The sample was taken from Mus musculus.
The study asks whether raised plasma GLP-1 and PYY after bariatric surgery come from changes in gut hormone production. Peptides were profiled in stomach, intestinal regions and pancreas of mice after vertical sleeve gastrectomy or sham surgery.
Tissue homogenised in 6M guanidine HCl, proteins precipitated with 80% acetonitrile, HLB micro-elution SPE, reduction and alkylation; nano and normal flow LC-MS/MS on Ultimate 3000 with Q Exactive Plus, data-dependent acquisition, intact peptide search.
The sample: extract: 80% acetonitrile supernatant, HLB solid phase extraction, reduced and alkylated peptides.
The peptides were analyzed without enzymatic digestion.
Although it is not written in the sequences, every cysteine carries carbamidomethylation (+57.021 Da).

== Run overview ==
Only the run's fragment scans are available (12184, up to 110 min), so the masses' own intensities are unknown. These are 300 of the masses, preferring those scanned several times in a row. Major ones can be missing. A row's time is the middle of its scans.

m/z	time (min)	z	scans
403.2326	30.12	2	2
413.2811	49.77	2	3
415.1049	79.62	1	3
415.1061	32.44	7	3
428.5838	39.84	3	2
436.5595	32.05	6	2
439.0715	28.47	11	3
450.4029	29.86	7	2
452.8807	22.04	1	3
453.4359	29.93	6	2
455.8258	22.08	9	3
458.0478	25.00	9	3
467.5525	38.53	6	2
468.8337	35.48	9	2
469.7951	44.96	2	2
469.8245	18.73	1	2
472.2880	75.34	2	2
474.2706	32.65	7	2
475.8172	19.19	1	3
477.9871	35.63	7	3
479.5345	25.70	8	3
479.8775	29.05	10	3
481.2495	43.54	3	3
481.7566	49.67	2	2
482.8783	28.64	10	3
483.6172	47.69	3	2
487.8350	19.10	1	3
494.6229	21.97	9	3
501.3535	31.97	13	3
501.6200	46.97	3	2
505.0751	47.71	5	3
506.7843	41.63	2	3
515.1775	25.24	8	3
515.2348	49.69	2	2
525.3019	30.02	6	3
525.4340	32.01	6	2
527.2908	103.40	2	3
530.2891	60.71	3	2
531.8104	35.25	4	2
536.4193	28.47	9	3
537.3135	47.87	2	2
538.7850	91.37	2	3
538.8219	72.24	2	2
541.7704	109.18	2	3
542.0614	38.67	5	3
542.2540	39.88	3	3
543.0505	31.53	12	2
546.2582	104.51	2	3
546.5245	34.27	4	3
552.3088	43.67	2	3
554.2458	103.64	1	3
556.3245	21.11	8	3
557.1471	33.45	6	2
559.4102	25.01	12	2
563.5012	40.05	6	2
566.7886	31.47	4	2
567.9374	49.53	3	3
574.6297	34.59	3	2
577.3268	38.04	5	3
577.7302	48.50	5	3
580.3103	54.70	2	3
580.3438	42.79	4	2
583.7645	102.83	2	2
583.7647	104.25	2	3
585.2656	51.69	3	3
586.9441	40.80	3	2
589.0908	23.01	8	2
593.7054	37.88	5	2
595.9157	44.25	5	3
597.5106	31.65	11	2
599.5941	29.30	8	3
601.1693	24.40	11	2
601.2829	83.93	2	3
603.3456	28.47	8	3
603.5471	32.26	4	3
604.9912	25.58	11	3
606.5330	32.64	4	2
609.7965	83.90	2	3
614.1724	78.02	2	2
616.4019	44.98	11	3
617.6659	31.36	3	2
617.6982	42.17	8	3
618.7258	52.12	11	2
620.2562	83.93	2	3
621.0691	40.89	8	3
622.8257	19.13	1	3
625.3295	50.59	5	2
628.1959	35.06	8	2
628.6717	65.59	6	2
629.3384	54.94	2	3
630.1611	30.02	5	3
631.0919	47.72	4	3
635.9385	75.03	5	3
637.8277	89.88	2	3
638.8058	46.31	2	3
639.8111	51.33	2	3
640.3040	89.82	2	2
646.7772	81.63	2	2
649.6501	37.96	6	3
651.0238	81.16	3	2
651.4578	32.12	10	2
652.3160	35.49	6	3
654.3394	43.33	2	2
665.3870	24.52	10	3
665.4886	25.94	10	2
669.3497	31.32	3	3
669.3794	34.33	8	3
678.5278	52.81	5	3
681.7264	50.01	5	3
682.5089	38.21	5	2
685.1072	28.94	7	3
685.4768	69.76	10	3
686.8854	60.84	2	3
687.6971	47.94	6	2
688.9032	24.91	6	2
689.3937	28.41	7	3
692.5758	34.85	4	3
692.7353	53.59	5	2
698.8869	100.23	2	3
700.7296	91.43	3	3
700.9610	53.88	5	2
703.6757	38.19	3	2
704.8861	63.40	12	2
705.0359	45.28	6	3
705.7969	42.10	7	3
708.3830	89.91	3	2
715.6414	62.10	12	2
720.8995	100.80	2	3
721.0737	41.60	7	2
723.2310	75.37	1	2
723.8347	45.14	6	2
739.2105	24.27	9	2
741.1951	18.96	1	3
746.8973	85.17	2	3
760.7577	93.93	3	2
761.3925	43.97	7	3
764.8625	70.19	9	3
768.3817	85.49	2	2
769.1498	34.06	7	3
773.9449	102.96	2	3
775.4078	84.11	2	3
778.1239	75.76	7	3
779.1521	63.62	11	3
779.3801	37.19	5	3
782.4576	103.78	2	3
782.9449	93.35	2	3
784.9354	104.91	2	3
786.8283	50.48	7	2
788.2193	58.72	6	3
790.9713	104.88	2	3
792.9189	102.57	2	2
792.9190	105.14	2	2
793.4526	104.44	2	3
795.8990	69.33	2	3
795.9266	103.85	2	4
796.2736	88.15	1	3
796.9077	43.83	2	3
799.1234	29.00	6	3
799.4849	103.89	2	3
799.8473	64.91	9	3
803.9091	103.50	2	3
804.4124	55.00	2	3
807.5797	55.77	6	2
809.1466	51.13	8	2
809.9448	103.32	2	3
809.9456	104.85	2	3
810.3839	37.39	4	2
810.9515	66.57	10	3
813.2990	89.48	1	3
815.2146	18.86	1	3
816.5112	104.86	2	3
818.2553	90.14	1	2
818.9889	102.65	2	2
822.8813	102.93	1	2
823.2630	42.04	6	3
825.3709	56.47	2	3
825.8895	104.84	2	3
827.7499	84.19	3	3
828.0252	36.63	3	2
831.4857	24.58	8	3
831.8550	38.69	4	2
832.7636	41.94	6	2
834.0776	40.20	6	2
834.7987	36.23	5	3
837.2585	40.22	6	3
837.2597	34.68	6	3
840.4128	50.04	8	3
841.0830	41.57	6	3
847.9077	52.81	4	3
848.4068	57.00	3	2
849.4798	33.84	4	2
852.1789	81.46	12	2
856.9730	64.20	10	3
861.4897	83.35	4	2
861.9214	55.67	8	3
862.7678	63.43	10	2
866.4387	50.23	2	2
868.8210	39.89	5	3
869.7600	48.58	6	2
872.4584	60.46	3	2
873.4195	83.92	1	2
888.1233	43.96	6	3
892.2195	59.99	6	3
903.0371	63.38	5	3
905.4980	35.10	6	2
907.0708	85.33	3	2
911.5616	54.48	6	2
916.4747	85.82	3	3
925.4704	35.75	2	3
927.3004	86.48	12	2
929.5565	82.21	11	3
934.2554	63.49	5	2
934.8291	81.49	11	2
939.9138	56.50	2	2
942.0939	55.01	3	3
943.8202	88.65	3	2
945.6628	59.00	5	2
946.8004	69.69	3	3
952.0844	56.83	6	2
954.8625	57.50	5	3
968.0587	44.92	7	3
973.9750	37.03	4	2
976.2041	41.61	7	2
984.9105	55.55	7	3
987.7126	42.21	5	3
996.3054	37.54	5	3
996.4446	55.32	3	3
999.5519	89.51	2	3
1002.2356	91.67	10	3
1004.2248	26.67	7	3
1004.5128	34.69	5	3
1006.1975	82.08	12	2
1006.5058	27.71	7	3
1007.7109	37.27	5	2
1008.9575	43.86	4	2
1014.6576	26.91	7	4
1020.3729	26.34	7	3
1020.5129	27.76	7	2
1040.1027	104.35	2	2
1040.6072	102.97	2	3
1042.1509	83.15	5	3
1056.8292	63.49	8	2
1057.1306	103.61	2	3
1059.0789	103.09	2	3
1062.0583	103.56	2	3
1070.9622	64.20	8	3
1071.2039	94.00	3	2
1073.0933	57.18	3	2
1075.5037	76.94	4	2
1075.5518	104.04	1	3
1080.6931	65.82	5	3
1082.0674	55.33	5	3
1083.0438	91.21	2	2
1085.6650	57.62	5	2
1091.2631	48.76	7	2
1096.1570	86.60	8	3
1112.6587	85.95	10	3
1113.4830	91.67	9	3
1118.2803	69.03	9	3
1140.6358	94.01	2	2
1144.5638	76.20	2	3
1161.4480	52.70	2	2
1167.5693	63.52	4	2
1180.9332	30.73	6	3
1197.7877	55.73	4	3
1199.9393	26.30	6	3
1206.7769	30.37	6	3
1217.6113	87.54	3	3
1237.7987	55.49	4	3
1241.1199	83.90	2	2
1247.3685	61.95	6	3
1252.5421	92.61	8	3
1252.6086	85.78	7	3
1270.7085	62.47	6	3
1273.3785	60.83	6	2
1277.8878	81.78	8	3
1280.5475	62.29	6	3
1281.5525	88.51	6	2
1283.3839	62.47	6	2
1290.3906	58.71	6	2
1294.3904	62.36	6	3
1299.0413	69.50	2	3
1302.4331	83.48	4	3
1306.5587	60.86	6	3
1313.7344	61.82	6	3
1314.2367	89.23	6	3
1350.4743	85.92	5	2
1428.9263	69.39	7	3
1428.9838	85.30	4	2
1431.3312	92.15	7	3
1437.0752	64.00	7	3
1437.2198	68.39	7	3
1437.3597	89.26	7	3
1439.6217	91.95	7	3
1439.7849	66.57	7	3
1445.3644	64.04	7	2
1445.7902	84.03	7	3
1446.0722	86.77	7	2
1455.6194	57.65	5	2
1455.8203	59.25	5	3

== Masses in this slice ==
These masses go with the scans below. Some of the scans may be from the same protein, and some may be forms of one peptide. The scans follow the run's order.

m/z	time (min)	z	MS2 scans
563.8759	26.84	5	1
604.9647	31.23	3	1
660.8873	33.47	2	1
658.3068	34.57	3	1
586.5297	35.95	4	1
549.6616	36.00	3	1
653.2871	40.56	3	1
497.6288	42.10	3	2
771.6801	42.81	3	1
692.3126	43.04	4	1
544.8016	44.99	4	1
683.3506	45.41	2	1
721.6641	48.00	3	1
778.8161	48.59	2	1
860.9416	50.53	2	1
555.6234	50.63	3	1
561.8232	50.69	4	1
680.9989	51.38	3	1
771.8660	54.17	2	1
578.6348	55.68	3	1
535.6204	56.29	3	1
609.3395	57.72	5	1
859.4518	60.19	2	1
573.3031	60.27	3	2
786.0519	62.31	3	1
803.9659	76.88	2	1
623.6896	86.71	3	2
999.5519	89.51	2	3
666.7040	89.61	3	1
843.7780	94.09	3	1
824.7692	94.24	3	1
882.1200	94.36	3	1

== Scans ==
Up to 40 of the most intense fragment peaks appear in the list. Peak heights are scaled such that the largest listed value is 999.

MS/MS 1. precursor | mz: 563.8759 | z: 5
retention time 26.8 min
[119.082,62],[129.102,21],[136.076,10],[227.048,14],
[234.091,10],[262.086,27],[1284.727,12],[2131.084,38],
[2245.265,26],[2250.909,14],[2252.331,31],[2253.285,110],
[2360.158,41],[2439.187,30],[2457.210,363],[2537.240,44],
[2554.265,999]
Hits: {"TCPPNDKYRTITGHCNNRRSPTLG": "60%", "other": "40%"}
Protein: Myeloperoxidase (Mpo, P11247), if the peptide is right
Fragment assignments:
136.076  Imm-Y
234.091  a2
262.086  b2
2131.084  y18
2360.158  y20
2439.187  y21-H2O
2457.210  y21
2537.240  y22-NH3
2554.265  y22

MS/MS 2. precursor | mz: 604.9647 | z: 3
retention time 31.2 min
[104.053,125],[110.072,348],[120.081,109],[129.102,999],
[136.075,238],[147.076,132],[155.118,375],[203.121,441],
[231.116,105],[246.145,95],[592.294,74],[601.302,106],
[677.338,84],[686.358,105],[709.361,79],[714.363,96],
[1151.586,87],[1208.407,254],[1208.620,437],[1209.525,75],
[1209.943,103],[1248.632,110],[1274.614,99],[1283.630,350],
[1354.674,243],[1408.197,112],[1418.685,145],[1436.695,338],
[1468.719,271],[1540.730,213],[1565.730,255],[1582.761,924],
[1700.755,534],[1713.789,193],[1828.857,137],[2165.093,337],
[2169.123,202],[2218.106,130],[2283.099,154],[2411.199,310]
Hits: {"VMNNATCTRVYEKVQ": "99%"}
Protein: Fatty acid-binding protein 5 (Fabp5, Q05816)
Fragment assignments:
104.053  Imm-M
136.075  Imm-Y
147.076  y1
203.121  a2
231.116  b2
246.145  y2
1283.630  y10
1354.674  y11
1468.719  y12
1565.730  y13-NH3
1582.761  y13
1713.789  y14

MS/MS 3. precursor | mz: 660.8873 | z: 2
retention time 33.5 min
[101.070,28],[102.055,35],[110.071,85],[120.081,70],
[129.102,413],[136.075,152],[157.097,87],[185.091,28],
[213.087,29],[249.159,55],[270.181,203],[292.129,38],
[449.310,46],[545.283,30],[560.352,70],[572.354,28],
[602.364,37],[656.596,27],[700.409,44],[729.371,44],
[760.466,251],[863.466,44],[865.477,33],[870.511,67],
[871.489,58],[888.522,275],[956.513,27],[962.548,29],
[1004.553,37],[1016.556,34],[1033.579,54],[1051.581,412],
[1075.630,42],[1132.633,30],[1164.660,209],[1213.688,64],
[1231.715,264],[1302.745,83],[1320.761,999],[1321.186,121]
Hits: {"GVLYQTVSRKVA": "99%"}
Protein: Collagen alpha-1(VI) chain (Col6a1, Q04857)
Fragment assignments:
101.070  Imm-Q
129.102  a2
136.075  Imm-Y
157.097  b2
270.181  b3
292.129  internal YQ
560.352  y5
760.466  y7
870.511  y8-H2O
871.489  y8-NH3
888.522  y8
1004.553  b9
1033.579  y9-H2O
1051.581  y9
1132.633  b10
1164.660  y10
1213.688  b11-H2O
1231.715  b11
1320.761  precursor

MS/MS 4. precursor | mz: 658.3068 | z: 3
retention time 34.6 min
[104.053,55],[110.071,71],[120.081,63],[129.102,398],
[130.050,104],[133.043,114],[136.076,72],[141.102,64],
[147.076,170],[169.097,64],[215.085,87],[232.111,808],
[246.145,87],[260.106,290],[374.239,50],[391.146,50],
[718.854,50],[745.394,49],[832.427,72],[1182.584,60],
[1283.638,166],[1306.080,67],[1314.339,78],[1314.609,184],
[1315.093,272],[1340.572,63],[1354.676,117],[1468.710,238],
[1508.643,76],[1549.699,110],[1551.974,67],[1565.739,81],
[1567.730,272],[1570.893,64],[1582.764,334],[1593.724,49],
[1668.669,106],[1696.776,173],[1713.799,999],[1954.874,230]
Against scan 2, this peptide measures about 160.03 Da heavier. Recurring here: scan 2's y1, y2, y10, y11, y12, y13 and y14. Moved by the same mass: scan 2's b2 to 391.146 (b3 here).
Hits: {"CVMNNATCTRVYEKVQ": "99%"}
Protein: Fatty acid-binding protein 5 (Fabp5, Q05816)
Fragment assignments:
104.053  Imm-M
130.050  y1-NH3
133.043  a1
136.076  Imm-Y
147.076  y1
232.111  a2
246.145  y2
260.106  b2
374.239  y3
391.146  b3
1182.584  y9
1283.638  y10
1354.676  y11
1468.710  y12
1565.739  y13-NH3
1582.764  y13
1696.776  y14-NH3
1713.799  y14

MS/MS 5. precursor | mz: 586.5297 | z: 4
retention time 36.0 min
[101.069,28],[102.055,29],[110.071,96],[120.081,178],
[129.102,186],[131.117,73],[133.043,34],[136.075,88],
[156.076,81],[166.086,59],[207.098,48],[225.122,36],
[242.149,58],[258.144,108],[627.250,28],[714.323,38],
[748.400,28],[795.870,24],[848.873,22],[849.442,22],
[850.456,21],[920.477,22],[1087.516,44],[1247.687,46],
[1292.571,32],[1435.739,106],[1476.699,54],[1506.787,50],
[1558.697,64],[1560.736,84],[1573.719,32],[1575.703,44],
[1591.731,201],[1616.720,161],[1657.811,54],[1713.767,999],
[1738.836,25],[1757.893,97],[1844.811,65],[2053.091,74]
Hits: {"LQSGLMPPEHQERNVPENMH": "90%"}
Protein: Membrane-spanning 4-domains, subfamily A, member 4A (Ms4a4a, A0A087WRT7)
Fragment assignments:
102.055  Imm-E
110.071  Imm-H
156.076  y1
225.122  b2-NH3
242.149  b2
258.144  internal SGL
627.250  y5
848.873  y14-NH3²⁺
1616.720  y13
1713.767  y14
1844.811  y15

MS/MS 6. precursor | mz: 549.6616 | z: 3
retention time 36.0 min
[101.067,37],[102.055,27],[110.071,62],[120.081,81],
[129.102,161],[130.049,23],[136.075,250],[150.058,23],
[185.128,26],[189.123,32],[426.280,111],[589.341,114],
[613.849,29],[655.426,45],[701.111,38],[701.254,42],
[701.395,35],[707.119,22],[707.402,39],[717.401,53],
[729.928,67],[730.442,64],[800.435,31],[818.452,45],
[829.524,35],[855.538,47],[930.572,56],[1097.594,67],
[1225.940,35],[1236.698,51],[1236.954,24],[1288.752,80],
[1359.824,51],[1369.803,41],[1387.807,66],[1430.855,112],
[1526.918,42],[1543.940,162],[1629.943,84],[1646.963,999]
Hits: {"RGVLYQTVSRKVALG": "99%"}
Protein: Collagen alpha-1(VI) chain (Col6a1, Q04857)
Fragment assignments:
136.075  Imm-Y
189.123  y2
426.280  b4
589.341  b5
717.401  b6
729.928  b13²⁺
800.435  b7-H2O
818.452  b7
829.524  y8
930.572  y9
1288.752  b11
1359.824  a12
1369.803  b12-H2O
1387.807  b12
1646.963  precursor

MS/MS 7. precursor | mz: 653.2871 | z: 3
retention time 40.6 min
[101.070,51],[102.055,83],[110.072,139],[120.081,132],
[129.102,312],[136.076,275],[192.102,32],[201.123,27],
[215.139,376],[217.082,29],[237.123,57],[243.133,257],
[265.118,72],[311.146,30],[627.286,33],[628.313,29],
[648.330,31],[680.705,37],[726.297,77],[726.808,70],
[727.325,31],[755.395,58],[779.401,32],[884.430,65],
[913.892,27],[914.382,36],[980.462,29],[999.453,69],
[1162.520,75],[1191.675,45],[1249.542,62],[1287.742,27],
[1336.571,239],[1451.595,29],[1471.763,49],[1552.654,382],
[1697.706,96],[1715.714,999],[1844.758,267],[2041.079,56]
Hits: {"LEYTDSSYDEKRYTMG": "99%"}
Protein: Glutathione S-transferase Mu 1 (Gstm1, P10649)
Fragment assignments:
102.055  Imm-E
136.076  Imm-Y
215.139  a2
217.082  internal TD
237.123  internal YT-CO
243.133  b2
265.118  internal YT
627.286  y5
726.297  y12²⁺
755.395  y6
884.430  y7
913.892  y15-H2O²⁺
914.382  y15-NH3²⁺
999.453  y8
1162.520  y9
1249.542  y10
1336.571  y11
1451.595  y12
1552.654  y13
1697.706  y14-H2O
1715.714  y14
1844.758  y15

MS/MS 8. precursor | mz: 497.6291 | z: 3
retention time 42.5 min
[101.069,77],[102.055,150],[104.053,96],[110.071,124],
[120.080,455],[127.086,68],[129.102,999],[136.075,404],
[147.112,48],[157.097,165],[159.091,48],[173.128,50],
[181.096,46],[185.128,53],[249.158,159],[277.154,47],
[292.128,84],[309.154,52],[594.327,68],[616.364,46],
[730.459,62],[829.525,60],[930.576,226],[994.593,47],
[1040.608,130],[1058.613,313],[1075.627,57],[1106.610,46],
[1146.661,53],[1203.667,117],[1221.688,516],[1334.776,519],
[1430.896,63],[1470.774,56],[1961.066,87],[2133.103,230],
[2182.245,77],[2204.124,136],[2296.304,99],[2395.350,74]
Relative to scan 3, the neutral mass is about 170.11 Da heavier. The peaks in common include scan 3's b2. Shifted by that mass: that scan's y5 to 730.459 (y7 here), y7 to 930.576 (y9 here), y8 to 1058.613 (y10 here), y9 to 1221.688 (y11 here), y10 to 1334.776 (y12 here).
Hits: {"GVLYQTVSRKVALG": "99%"}
Protein: Collagen alpha-1(VI) chain (Col6a1, Q04857)
Fragment assignments:
129.102  a2
136.075  Imm-Y
157.097  b2
185.128  internal AL
249.158  internal LY-CO
277.154  internal LY
292.128  internal YQ
616.364  b11²⁺
730.459  y7
829.525  y8
930.576  y9
1040.608  y10-H2O
1058.613  y10
1203.667  y11-H2O
1221.688  y11
1334.776  y12

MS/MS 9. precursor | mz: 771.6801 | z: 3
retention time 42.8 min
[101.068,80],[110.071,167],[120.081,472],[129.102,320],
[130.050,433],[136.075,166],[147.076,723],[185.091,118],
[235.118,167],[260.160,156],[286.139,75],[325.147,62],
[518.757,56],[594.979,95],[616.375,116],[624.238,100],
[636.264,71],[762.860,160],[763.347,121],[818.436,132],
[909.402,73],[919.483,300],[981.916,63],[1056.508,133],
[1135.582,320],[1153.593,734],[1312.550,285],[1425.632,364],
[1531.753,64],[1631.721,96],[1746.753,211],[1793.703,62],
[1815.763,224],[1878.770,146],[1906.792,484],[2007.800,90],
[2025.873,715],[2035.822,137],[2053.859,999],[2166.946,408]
Hits: {"[Acetyl]-AATGTEAKDLENHHNDCFIQ": "90%"}
Protein: Uridine phosphorylase 1 (Upp1, P52624)
Fragment assignments:
110.071  Imm-H
120.081  Imm-F
130.050  y1-NH3
147.076  y1
185.091  b2
260.160  y2
286.139  b3
325.147  b4-H2O
1631.721  b15
1746.753  b16
1906.792  b17
2025.873  a18
2053.859  b18
2166.946  b19

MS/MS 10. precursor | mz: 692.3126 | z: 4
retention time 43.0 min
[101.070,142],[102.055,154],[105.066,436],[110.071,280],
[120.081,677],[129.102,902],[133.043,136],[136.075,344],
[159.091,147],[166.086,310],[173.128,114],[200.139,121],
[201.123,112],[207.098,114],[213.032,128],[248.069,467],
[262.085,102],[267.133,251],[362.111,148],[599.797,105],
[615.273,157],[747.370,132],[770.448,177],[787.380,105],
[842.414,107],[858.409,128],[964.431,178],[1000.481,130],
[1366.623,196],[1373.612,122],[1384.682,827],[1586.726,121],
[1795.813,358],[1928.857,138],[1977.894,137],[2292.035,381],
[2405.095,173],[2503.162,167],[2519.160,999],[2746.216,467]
Hits: {"SCNLGEKFDETTADGRKTETVCTF": "90%"}
Protein: Fatty acid-binding protein 5 (Fabp5, Q05816)
Fragment assignments:
102.055  Imm-E
120.081  Imm-F
133.043  Imm-C(cam)
166.086  y1
248.069  b2
267.133  y2
362.111  b3
599.797  y10²⁺
1977.894  y17
2292.035  y20
2519.160  y22

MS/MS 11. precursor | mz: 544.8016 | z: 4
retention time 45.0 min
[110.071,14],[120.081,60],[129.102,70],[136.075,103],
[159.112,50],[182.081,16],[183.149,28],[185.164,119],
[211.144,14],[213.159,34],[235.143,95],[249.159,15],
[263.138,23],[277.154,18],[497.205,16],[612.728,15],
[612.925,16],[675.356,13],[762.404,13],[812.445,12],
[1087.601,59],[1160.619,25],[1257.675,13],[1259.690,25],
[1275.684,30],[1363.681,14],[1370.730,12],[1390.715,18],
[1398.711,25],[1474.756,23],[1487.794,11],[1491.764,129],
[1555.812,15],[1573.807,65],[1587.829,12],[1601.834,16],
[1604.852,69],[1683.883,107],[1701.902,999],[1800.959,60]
Hits: {"VIYVPLTDKEKQWSRWK": "99%"}
Protein: Protein-L-isoaspartate(D-aspartate) O-methyltransferase (Pcmt1, P23506)
Fragment assignments:
129.102  y1-H2O
136.075  Imm-Y
183.149  internal PL-CO
185.164  a2
211.144  internal PL
213.159  b2
235.143  internal YV-CO
249.159  internal IY-CO
263.138  internal YV
277.154  internal IY
762.404  y5
1257.675  y9-H2O
1275.684  y9
1390.715  y10
1474.756  y11-NH3
1491.764  y11
1587.829  y12-NH3
1604.852  y12
1683.883  y13-H2O
1701.902  y13
1800.959  y14

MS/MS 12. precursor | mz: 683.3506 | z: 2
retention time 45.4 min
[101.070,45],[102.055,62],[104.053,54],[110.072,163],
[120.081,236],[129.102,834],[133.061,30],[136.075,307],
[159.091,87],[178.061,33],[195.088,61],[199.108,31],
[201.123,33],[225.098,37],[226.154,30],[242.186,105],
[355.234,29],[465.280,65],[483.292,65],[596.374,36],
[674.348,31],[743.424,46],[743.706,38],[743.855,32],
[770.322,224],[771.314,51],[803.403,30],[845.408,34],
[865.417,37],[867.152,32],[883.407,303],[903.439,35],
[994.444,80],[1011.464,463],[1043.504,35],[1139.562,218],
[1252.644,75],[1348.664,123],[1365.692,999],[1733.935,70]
Hits: {"[Acetyl]-ALKQISSNRCF": "98%"}
Protein: S-formylglutathione hydrolase (Esd, Q9R0P3)
Fragment assignments:
101.070  Imm-Q
120.081  Imm-F
355.234  b3
465.280  b4-H2O
483.292  b4
596.374  b5
674.348  precursor-H2O²⁺
770.322  y6
883.407  y7
994.444  y8-NH3
1011.464  y8
1139.562  y9
1252.644  y10
1365.692  precursor

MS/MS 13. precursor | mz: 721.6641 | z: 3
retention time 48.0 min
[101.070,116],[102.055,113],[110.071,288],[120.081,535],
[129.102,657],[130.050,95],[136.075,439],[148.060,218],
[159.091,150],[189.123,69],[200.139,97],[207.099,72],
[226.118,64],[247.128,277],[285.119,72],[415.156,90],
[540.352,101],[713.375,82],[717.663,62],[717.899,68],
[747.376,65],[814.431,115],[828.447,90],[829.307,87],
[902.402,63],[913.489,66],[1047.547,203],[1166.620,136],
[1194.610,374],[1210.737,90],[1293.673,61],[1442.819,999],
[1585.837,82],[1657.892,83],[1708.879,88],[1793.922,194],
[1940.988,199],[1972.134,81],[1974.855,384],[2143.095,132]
Hits: {"[Acetyl]-MHRDSCPLDCKVYVGNLG": "60%", "other": "40%"}
Protein: Serine/arginine-rich splicing factor 3 (Srsf3, P84104), if the peptide is right
Fragment assignments:
110.071  Imm-H
136.075  Imm-Y
189.123  y2
415.156  b6²⁺
829.307  b6
902.402  b14²⁺
1974.855  b16

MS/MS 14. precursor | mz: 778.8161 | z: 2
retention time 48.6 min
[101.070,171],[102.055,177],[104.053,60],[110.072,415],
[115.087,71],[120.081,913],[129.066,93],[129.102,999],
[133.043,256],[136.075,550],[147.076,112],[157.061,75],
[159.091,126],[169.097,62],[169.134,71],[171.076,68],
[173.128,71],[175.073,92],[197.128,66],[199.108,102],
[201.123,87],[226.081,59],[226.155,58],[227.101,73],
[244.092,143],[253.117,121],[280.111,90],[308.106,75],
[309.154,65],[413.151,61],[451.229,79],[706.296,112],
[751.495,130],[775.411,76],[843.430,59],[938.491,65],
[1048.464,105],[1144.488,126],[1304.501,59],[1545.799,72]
Hits: {"SSSSCGWVHGVCFS": "90%"}
Protein: Actin-related protein 2/3 complex subunit 1B (Arpc1b, Q9WV32)
Fragment assignments:
110.072  Imm-H
120.081  Imm-F
133.043  Imm-C(cam)
147.076  a2
157.061  b2-H2O
159.091  Imm-W
175.073  b2
244.092  b3-H2O
253.117  y2
413.151  y3
706.296  y6
1048.464  y9
1144.488  b11
1304.501  b12

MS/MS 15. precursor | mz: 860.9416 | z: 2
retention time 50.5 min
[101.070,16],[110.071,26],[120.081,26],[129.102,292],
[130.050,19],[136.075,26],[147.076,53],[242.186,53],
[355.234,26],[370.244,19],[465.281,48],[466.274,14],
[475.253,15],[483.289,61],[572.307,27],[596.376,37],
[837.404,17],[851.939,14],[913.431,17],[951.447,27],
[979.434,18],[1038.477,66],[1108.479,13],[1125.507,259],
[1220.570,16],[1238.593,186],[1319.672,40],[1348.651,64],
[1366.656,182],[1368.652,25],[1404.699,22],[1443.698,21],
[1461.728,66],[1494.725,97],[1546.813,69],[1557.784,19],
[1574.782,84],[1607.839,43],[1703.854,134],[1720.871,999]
Against scan 12, the neutral mass is about 355.18 Da heavier. Recurring here: scan 12's b3, b4 and b5. Moved by the same mass: scan 12's y6 to 1125.507 (y10 here), y7 to 1238.593 (y11 here), y8 to 1366.656 (y12 here), y9 to 1494.725 (y13 here), y10 to 1607.839 (y14 here).
Hits: {"[Acetyl]-ALKQISSNRCFGGLQ": "99%"}
Protein: S-formylglutathione hydrolase (Esd, Q9R0P3)
Fragment assignments:
101.070  Imm-Q
120.081  Imm-F
130.050  y1-NH3
147.076  y1
242.186  internal LK
355.234  b3
370.244  internal LKQ
465.281  b4-H2O
483.289  b4
596.376  b5
837.404  y7
851.939  precursor-H2O²⁺
951.447  y8
1038.477  y9
1108.479  y10-NH3
1125.507  y10
1220.570  y11-H2O
1238.593  y11
1348.651  y12-H2O
1366.656  y12
1404.699  b12
1443.698  b13-H2O
1461.728  b13
1494.725  y13
1557.784  b14-NH3
1607.839  y14
1720.871  precursor

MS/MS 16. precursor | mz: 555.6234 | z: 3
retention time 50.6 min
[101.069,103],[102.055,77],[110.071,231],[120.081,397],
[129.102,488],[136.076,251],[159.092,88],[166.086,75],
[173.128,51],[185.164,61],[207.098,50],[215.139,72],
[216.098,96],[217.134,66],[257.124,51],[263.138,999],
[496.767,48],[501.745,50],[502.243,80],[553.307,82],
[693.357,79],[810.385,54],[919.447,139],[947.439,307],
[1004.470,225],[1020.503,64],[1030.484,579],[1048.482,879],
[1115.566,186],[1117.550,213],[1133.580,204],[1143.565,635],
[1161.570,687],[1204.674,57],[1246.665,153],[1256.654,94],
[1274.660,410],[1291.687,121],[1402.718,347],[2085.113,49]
Hits: {"TNAFRYGHTLIQPF": "99%"}
Protein: Myeloperoxidase (Mpo, P11247)
Fragment assignments:
101.069  Imm-Q
110.071  Imm-H
120.081  Imm-F
136.076  Imm-Y
166.086  y1
215.139  internal TL
216.098  b2
263.138  y2
693.357  b12-NH3²⁺
810.385  b7
919.447  a8
947.439  b8
1020.503  a9
1030.484  b9-H2O
1048.482  b9
1133.580  a10
1143.565  b10-H2O
1161.570  b10
1246.665  a11
1256.654  b11-H2O
1274.660  b11
1402.718  b12

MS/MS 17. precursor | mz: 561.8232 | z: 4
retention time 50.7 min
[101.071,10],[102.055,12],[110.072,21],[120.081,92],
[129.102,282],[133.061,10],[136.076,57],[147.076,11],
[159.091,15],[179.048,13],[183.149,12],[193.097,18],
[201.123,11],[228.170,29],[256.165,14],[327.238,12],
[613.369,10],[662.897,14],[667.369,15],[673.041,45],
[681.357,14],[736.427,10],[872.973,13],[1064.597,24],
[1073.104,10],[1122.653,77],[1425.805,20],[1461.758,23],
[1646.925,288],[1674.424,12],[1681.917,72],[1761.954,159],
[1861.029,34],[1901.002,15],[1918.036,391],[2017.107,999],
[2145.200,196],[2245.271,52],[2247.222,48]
Hits: {"VKVVGLYFFMLQVSPRLTF": "80%", "other": "20%"}
Protein: Antigen peptide transporter 2 (Tap2, P36371), if the peptide is right
Fragment assignments:
101.071  Imm-Q
120.081  Imm-F
136.076  Imm-Y
228.170  b2
256.165  internal VVG
327.238  b3
1064.597  y18-NH3²⁺
1073.104  y18²⁺
1425.805  b12
1761.954  y14
1901.002  y16-NH3
1918.036  y16
2017.107  y17
2145.200  y18

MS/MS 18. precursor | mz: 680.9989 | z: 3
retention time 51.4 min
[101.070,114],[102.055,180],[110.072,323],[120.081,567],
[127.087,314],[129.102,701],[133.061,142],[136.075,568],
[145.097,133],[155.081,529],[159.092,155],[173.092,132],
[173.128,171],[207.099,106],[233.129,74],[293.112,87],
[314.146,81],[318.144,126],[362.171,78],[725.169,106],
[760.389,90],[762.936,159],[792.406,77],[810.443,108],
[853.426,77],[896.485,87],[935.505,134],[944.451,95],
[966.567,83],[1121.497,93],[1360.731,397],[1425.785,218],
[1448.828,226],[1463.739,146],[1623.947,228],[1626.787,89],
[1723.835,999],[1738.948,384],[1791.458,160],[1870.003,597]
Hits: {"GPYPYTLKLCFSTAQHAS": "90%"}
Protein: Heterogeneous nuclear ribonucleoprotein L (Hnrnpl, Q8R081)
Fragment assignments:
101.070  Imm-Q
110.072  Imm-H
120.081  Imm-F
127.087  a2
136.075  Imm-Y
145.097  internal TA-CO
155.081  b2
173.092  internal TA
314.146  y3
318.144  b3
362.171  internal PYT
792.406  b7
853.426  y15-H2O²⁺
1121.497  y10
1463.739  y13
1626.787  y14
1723.835  y15

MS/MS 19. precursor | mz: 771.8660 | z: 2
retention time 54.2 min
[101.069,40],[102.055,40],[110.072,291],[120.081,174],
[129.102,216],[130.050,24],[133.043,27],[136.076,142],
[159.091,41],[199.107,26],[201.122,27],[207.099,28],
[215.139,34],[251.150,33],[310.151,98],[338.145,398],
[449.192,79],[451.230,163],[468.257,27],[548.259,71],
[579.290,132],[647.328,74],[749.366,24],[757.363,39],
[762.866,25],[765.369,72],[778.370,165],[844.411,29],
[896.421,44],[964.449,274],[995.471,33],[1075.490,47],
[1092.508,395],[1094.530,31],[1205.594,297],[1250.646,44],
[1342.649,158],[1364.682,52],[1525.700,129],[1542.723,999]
Hits: {"[Acetyl]-SAHLQWMVVRNC": "99%"}
Protein: Large ribosomal subunit protein eL28 (Rpl28, P41105)
Fragment assignments:
101.069  Imm-Q
102.055  a1
110.072  Imm-H
130.050  b1
133.043  Imm-C(cam)
159.091  Imm-W
251.150  internal HL
310.151  a3
338.145  b3
449.192  y3
451.230  b4
548.259  y4
579.290  b5
647.328  y5
762.866  precursor-H2O²⁺
765.369  b6
778.370  y6
964.449  y7
995.471  b8
1075.490  y8-NH3
1092.508  y8
1205.594  y9
1250.646  b10
1342.649  y10
1364.682  b11
1542.723  precursor

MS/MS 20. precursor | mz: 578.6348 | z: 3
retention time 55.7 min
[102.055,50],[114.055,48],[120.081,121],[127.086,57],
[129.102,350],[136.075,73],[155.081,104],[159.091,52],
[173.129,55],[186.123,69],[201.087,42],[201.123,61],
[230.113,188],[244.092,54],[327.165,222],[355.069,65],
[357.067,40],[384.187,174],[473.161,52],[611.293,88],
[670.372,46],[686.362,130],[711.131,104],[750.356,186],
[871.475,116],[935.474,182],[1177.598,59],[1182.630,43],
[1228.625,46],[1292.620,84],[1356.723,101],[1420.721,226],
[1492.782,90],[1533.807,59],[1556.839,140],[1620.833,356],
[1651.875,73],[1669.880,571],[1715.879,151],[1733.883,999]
Hits: {"[Acetyl]-ASLKDLEGKWRLM[Oxidation]E": "98%"}
Protein: Fatty acid-binding protein 5 (Fabp5, Q05816)
Fragment assignments:
102.055  Imm-E
114.055  b1
159.091  Imm-W
201.087  b2
670.372  b6
686.362  y5-CH4SO
750.356  y5
871.475  y7-CH4SO
935.474  y7
1177.598  y9
1228.625  y10-CH4SO
1292.620  y10
1356.723  y11-CH4SO
1420.721  y11
1533.807  y12
1556.839  y13-CH4SO
1620.833  y13
1733.883  precursor

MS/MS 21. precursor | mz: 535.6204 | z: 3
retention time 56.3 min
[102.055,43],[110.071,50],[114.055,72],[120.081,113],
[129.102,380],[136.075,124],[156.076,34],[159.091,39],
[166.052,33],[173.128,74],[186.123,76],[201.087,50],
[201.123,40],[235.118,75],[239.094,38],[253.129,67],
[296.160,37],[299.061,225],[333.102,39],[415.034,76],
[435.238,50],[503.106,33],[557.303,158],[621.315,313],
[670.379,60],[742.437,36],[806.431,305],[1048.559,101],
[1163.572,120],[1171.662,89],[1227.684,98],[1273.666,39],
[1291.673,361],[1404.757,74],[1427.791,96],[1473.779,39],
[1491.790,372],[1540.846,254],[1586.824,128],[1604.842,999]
Against scan 20, the neutral mass is about 129.04 Da lighter. Shared peaks include scan 20's b1, b2 and b6. Shifted by that mass: scan 20's y5 to 621.315 (y4 here), y7 to 806.431 (y6 here), y9 to 1048.559 (y8 here), y10 to 1163.572 (y9 here), y11 to 1291.673 (y10 here).
Hits: {"[Acetyl]-ASLKDLEGKWRLM[Oxidation]": "99%"}
Protein: Fatty acid-binding protein 5 (Fabp5, Q05816)
Fragment assignments:
102.055  Imm-E
114.055  b1
159.091  Imm-W
166.052  y1
173.128  internal SL-CO
186.123  internal GK
201.087  b2
201.123  internal SL
296.160  b3-H2O
435.238  y3
621.315  y4
670.379  b6
742.437  y6-CH4SO
806.431  y6
1048.559  y8
1163.572  y9
1227.684  y10-CH4SO
1273.666  y10-H2O
1291.673  y10
1404.757  y11
1427.791  y12-CH4SO
1473.779  y12-H2O
1491.790  y12
1604.842  precursor

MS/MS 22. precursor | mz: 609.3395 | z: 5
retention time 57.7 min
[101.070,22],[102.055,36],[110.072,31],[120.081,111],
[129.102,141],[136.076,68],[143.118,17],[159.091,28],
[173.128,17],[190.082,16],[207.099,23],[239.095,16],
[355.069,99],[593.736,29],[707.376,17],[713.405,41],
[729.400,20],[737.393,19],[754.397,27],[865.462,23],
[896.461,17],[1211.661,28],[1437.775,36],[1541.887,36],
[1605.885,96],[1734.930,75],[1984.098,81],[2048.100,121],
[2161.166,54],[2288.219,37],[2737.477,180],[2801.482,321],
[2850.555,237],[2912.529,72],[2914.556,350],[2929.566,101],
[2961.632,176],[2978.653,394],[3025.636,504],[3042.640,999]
Hits: {"KLNRQNQIVVDEIRERLFEQVM[Oxidation]RI": "90%"}
Protein: Myeloperoxidase (Mpo, P11247)
Fragment assignments:
101.070  Imm-Q
102.055  Imm-E
120.081  Imm-F
865.462  b7-NH3
1437.775  b12
1541.887  y12-CH4SO
1605.885  y12
1734.930  y13
1984.098  y16-CH4SO
2048.100  y16
2161.166  y17
2737.477  y22-CH4SO
2801.482  y22
2850.555  y23-CH4SO
2914.556  y23
3042.640  precursor

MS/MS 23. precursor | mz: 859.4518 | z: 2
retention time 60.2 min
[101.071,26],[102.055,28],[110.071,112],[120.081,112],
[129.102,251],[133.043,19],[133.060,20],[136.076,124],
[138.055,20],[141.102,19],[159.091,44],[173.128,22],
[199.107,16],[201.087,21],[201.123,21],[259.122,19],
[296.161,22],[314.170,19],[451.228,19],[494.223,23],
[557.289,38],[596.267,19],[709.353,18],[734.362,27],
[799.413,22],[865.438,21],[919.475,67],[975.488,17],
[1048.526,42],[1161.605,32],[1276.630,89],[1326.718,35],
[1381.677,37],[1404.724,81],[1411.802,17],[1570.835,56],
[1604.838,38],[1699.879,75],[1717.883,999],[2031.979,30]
Against scan 20, this peptide measures about 15.99 Da lighter. Recurring here: that scan's b2. Moved by the same mass: scan 20's y5 to 734.362, y7 to 919.475, y9 to 1161.605, y10 to 1276.630, y11 to 1404.724.
Hits: {"[Acetyl]-ASLKDLEGKWRLME": "99%"}
Protein: Fatty acid-binding protein 5 (Fabp5, Q05816)
Fragment assignments:
102.055  Imm-E
159.091  Imm-W
201.087  b2
296.161  b3-H2O
314.170  b3
557.289  b5
734.362  y5
799.413  b7
919.475  y7
1048.526  y8
1161.605  y9
1276.630  y10
1326.718  b11
1404.724  y11
1570.835  b13
1604.838  y13
1717.883  precursor

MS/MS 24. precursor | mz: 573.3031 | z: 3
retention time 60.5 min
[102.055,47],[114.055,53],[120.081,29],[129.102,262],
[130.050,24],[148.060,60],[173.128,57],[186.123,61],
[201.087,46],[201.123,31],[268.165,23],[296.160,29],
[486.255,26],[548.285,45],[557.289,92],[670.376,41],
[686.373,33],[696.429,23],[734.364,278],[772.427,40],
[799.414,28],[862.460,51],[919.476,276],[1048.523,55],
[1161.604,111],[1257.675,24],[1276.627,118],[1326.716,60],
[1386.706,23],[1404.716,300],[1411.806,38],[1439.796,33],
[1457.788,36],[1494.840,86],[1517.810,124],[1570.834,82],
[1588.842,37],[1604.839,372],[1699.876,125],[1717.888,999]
Same neutral mass as scan 23, at another charge and at about the same time. Shared peaks include scan 23's b13, y5, y7, y8, y9, y10, y11 and y13.
Hits: {"[Acetyl]-ASLKDLEGKWRLME": "99%"}
Protein: Fatty acid-binding protein 5 (Fabp5, Q05816)
Fragment assignments:
102.055  Imm-E
114.055  b1
130.050  y1-H2O
148.060  y1
173.128  internal SL-CO
186.123  internal GK
201.087  b2
201.123  internal SL
296.160  b3-H2O
486.255  internal KDLE
548.285  y4
557.289  b5
670.376  b6
734.364  y5
799.414  b7
862.460  y6
919.476  y7
1048.523  y8
1161.604  y9
1276.627  y10
1326.716  b11
1386.706  y11-H2O
1404.716  y11
1411.806  a12
1439.796  b12
1517.810  y12
1570.834  b13
1604.839  y13
1717.888  precursor

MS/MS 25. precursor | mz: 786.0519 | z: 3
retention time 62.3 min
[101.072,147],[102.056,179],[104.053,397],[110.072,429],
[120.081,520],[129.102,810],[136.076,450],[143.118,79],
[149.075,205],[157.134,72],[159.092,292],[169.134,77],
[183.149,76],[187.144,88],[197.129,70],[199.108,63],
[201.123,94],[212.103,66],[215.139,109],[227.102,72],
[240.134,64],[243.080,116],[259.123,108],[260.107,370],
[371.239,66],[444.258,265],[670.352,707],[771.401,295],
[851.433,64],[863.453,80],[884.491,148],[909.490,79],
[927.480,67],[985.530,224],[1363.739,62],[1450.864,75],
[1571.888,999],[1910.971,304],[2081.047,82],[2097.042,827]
Hits: {"MQWGQFLDHDITLTPEPATR": "90%"}
Protein: Myeloperoxidase (Mpo, P11247)
Fragment assignments:
101.072  Imm-Q
102.056  Imm-E
104.053  Imm-M
110.072  Imm-H
120.081  Imm-F
159.092  Imm-W
187.144  internal IT-CO
197.129  internal IT-H2O
199.108  internal TP
215.139  internal IT
227.102  internal PE
243.080  b2-NH3
260.107  b2
444.258  y4
670.352  y6
771.401  y7
863.453  y15²⁺
884.491  y8
927.480  y16²⁺
985.530  y9
1910.971  y17
2097.042  y18

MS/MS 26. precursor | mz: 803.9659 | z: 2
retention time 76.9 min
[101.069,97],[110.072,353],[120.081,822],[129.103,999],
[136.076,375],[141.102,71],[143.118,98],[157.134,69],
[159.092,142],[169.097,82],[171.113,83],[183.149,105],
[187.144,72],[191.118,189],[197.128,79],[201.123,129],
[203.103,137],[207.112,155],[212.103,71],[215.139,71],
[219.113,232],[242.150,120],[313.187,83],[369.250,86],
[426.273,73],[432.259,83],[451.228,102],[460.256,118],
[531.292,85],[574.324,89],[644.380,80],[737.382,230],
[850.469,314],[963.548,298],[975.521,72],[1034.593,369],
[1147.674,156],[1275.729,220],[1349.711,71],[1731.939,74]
Hits: {"AFLGALALIYNEALK": "99%"}
Protein: Protein S100-A6 (S100a6, P14069)
Fragment assignments:
120.081  Imm-F
129.103  y1-H2O
136.076  Imm-Y
143.118  internal LG-CO
171.113  internal LG
191.118  a2
219.113  b2
242.150  internal LGA
313.187  internal GALA
369.250  internal ALAL
432.259  a5
460.256  b5
574.324  y5
644.380  b7
737.382  y6
850.469  y7
963.548  y8
1034.593  y9
1147.674  b11
1275.729  y12

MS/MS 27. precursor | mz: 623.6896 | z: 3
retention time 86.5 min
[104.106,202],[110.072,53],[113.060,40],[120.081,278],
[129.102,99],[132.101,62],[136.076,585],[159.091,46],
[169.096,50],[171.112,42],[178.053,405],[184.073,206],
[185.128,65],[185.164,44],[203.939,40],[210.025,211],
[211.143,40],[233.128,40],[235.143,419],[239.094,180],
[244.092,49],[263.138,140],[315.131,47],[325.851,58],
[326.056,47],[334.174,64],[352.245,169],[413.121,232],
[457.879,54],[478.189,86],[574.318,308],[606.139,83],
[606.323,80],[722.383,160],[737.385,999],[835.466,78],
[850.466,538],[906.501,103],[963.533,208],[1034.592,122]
Relative to scan 26, this peptide measures about 262.13 Da heavier. The peaks in common include scan 26's y5, y6, y7, y8 and y9. Shifted by that mass: that scan's b5 to 722.383 (b7 here), b7 to 906.501 (b9 here).
Hits: {"YVAFLGALALIYNEALK": "99%"}
Protein: Protein S100-A6 (S100a6, P14069)
Fragment assignments:
120.081  Imm-F
129.102  y1-H2O
136.076  Imm-Y
171.112  internal VA
185.128  internal AL
235.143  a2
244.092  internal NE
263.138  b2
315.131  internal NEA
334.174  b3
478.189  internal YNEA
574.318  y5
722.383  b7
737.385  y6
835.466  b8
850.466  y7
906.501  b9
963.533  y8
1034.592  y9

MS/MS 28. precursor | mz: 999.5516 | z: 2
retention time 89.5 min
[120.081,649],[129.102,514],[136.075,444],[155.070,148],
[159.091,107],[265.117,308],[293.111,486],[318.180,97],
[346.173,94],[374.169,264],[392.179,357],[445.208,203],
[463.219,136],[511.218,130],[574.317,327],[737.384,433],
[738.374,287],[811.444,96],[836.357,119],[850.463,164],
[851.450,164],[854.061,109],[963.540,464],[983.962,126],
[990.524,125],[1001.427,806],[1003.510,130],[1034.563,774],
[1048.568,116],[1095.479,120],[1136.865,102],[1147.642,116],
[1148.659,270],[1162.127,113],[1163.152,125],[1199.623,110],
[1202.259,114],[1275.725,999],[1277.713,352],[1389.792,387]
Relative to scan 27, the neutral mass is about 129.04 Da heavier. The peaks in common include that scan's y5, y6, y7 and y8. Shifted by that mass: scan 27's b2 to 392.179 (b3 here), b3 to 463.219 (b4 here).
Hits: {"EYVAFLGALALIYNEALK": "90%"}
Protein: Protein S100-A6 (S100a6, P14069)
Fragment assignments:
120.081  Imm-F
129.102  y1-H2O
136.075  Imm-Y
265.117  a2
293.111  b2
318.180  internal VAF
374.169  b3-H2O
392.179  b3
445.208  b4-H2O
463.219  b4
574.317  y5
737.384  y6
850.463  y7
963.540  y8
1275.725  y12

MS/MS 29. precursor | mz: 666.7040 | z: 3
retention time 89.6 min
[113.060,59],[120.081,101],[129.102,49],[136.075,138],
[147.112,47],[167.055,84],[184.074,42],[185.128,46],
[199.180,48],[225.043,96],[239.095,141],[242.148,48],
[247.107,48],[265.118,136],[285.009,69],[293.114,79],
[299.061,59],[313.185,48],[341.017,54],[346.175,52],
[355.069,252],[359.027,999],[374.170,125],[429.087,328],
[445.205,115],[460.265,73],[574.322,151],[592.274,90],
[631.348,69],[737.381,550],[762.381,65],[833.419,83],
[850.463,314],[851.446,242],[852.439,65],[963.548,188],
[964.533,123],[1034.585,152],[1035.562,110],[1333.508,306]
The same neutral mass as scan 28, in a different charge state and at about the same time. Recurring here: scan 28's b2, y5, y6, y7 and y8.
Hits: {"EYVAFLGALALIYNEALK": "90%"}
Protein: Protein S100-A6 (S100a6, P14069)
Fragment assignments:
120.081  Imm-F
129.102  y1-H2O
136.075  Imm-Y
147.112  y1
185.128  internal AL
242.148  internal LGA
265.118  a2
293.114  b2
313.185  internal GALA
374.170  b3-H2O
445.205  b4-H2O
574.322  y5
592.274  b5-H2O
737.381  y6
762.381  b7-H2O
833.419  b8-H2O
850.463  y7
851.446  b8
963.548  y8
964.533  b9
1034.585  y9
1035.562  b10

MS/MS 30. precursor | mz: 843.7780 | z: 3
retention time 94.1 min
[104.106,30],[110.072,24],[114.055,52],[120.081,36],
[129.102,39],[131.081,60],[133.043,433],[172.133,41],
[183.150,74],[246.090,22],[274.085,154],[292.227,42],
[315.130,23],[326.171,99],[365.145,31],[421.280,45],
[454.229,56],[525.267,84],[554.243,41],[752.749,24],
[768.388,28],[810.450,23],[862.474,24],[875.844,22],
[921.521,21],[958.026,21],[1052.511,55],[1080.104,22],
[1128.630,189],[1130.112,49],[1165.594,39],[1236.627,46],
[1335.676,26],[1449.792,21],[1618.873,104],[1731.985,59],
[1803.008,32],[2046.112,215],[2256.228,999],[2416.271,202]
Hits: {"[Acetyl]-ACPLDQAIGLLVAIFHKYSGKEG": "99%"}
Protein: Protein S100-A6 (S100a6, P14069)
Fragment assignments:
110.072  Imm-H
114.055  b1
120.081  Imm-F
133.043  Imm-C(cam)
246.090  a2
274.085  b2
315.130  internal DQA
326.171  internal PLD
454.229  internal PLDQ
525.267  internal PLDQA
752.749  y21³⁺
768.388  y7
1052.511  y9
1080.104  y20²⁺
1128.630  y21²⁺
1165.594  y10
1236.627  y11
1618.873  y15
1731.985  y16
1803.008  y17
2046.112  y19
2256.228  y21
2416.271  y22

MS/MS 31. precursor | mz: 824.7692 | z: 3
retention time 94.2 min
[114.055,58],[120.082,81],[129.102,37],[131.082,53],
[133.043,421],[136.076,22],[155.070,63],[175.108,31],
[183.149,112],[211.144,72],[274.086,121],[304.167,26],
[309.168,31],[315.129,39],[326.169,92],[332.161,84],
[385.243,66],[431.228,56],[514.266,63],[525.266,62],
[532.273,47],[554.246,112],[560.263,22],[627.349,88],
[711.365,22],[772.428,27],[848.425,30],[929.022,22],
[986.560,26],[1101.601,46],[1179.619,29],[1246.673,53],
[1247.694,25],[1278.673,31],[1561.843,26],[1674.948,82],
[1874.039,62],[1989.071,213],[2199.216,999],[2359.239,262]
Relative to scan 30, the neutral mass is about 57.03 Da lighter. The peaks in common include scan 30's b1 and b2. Moved by the same mass: that scan's y7 to 711.365 (y6 here), y11 to 1179.619 (y10 here), y15 to 1561.843 (y14 here), y16 to 1674.948 (y15 here), y19 to 1989.071 (y18 here).
Hits: {"[Acetyl]-ACPLDQAIGLLVAIFHKYSGKE": "90%"}
Protein: Protein S100-A6 (S100a6, P14069)
Fragment assignments:
114.055  b1
120.082  Imm-F
133.043  Imm-C(cam)
136.076  Imm-Y
183.149  internal PL-CO
211.144  internal PL
274.086  b2
315.129  internal DQA
326.169  internal PLD
525.266  internal PLDQA
711.365  y6
772.428  y14-H2O²⁺
848.425  y7
929.022  y17-NH3²⁺
1179.619  y10
1278.673  y11
1561.843  y14
1674.948  y15
1874.039  y17
1989.071  y18
2199.216  y20
2359.239  y21

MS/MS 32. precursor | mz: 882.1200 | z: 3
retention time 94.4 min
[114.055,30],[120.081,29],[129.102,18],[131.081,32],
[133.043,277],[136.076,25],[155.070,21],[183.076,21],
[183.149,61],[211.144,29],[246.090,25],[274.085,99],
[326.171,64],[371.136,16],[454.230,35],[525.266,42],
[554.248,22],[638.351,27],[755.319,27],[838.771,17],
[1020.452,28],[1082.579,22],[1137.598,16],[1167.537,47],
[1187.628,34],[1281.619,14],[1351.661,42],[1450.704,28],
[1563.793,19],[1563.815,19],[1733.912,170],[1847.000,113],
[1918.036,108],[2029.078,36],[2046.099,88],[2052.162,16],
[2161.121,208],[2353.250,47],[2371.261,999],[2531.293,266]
Compared with scan 30, this peptide measures about 115.03 Da heavier. Shared peaks include scan 30's b1 and b2. Moved by the same mass: that scan's y9 to 1167.537 (y10 here), y11 to 1351.661 (y12 here), y15 to 1733.912 (y16 here), y16 to 1847.000 (y17 here), y17 to 1918.036 (y18 here).
Hits: {"[Acetyl]-ACPLDQAIGLLVAIFHKYSGKEGD": "99%"}
Protein: Protein S100-A6 (S100a6, P14069)
Fragment assignments:
114.055  b1
120.081  Imm-F
133.043  Imm-C(cam)
136.076  Imm-Y
183.149  internal PL-CO
211.144  internal PL
246.090  a2
274.085  b2
326.171  internal PLD
371.136  b3
454.230  internal PLDQ
525.266  internal PLDQA
638.351  internal PLDQAI
755.319  y7
1137.598  y21²⁺
1167.537  y10
1351.661  y12
1563.815  y14
1733.912  y16
1847.000  y17
1918.036  y18
2029.078  y19-NH3
2046.099  y19
2161.121  y20
2353.250  y22-H2O
2371.261  y22
2531.293  y23

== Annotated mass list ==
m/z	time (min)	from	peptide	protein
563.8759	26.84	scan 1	TCPPNDKYRTITGHCNNRRSPTLG (uncertain)	Mpo, if the peptide is right
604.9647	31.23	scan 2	VMNNATCTRVYEKVQ	Fabp5
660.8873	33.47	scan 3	GVLYQTVSRKVA	Col6a1
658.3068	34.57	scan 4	CVMNNATCTRVYEKVQ	Fabp5
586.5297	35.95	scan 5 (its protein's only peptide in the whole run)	LQSGLMPPEHQERNVPENMH	Ms4a4a (rests on one peptide)
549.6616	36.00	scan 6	RGVLYQTVSRKVALG	Col6a1
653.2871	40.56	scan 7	LEYTDSSYDEKRYTMG	Gstm1
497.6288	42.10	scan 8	GVLYQTVSRKVALG	Col6a1
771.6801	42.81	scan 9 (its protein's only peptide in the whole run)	[Acetyl]-AATGTEAKDLENHHNDCFIQ	Upp1 (rests on one peptide)
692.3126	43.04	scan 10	SCNLGEKFDETTADGRKTETVCTF	Fabp5
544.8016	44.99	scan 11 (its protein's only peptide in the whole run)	VIYVPLTDKEKQWSRWK	Pcmt1 (rests on one peptide)
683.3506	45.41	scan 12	[Acetyl]-ALKQISSNRCF	Esd
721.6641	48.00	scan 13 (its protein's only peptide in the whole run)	[Acetyl]-MHRDSCPLDCKVYVGNLG (uncertain)	Srsf3, if the peptide is right (rests on one peptide)
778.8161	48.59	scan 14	SSSSCGWVHGVCFS	Arpc1b
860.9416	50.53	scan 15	[Acetyl]-ALKQISSNRCFGGLQ	Esd
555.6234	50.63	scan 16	TNAFRYGHTLIQPF	Mpo
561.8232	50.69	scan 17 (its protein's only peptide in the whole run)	VKVVGLYFFMLQVSPRLTF (uncertain)	Tap2, if the peptide is right (rests on one peptide)
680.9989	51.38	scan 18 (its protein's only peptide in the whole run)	GPYPYTLKLCFSTAQHAS	Hnrnpl (rests on one peptide)
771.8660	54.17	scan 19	[Acetyl]-SAHLQWMVVRNC	Rpl28
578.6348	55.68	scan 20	[Acetyl]-ASLKDLEGKWRLM[Oxidation]E	Fabp5
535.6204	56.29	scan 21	[Acetyl]-ASLKDLEGKWRLM[Oxidation]	Fabp5
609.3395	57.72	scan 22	KLNRQNQIVVDEIRERLFEQVM[Oxidation]RI	Mpo
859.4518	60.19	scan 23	[Acetyl]-ASLKDLEGKWRLME	Fabp5
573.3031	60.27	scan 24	[Acetyl]-ASLKDLEGKWRLME	Fabp5
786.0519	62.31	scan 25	MQWGQFLDHDITLTPEPATR	Mpo
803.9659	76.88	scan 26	AFLGALALIYNEALK	S100a6
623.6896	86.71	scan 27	YVAFLGALALIYNEALK	S100a6
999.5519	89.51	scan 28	EYVAFLGALALIYNEALK	S100a6
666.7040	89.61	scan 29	EYVAFLGALALIYNEALK	S100a6
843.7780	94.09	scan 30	[Acetyl]-ACPLDQAIGLLVAIFHKYSGKEG	S100a6
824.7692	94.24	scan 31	[Acetyl]-ACPLDQAIGLLVAIFHKYSGKE	S100a6
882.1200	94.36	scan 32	[Acetyl]-ACPLDQAIGLLVAIFHKYSGKEGD	S100a6

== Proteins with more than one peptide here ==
- Scans 2, 4, 10, 20, 21, 23 and 24: 5 peptides of Fatty acid-binding protein 5 (Fabp5, Q05816). These scans cover residues 2-15, 66-89 and 120-135 of its 135 residues.
- Scans 3, 6 and 8: 3 peptides of Collagen alpha-1(VI) chain (Col6a1, Q04857). These scans cover residues 1011-1025 of its 1025 residues.
- Scans 12 and 15: 2 peptides of S-formylglutathione hydrolase (Esd, Q9R0P3). These scans cover residues 2-16 of its 282 residues.
- Scans 16, 22 and 25: 3 peptides of Myeloperoxidase (Mpo, P11247). These scans cover residues 227-246, 469-482 and 530-553 of its 718 residues. Scan 1 may belong here too.
- Scans 26, 27, 28, 29, 30, 31 and 32: 6 peptides of Protein S100-A6 (S100a6, P14069). These scans cover residues 2-25 and 72-89 of its 89 residues.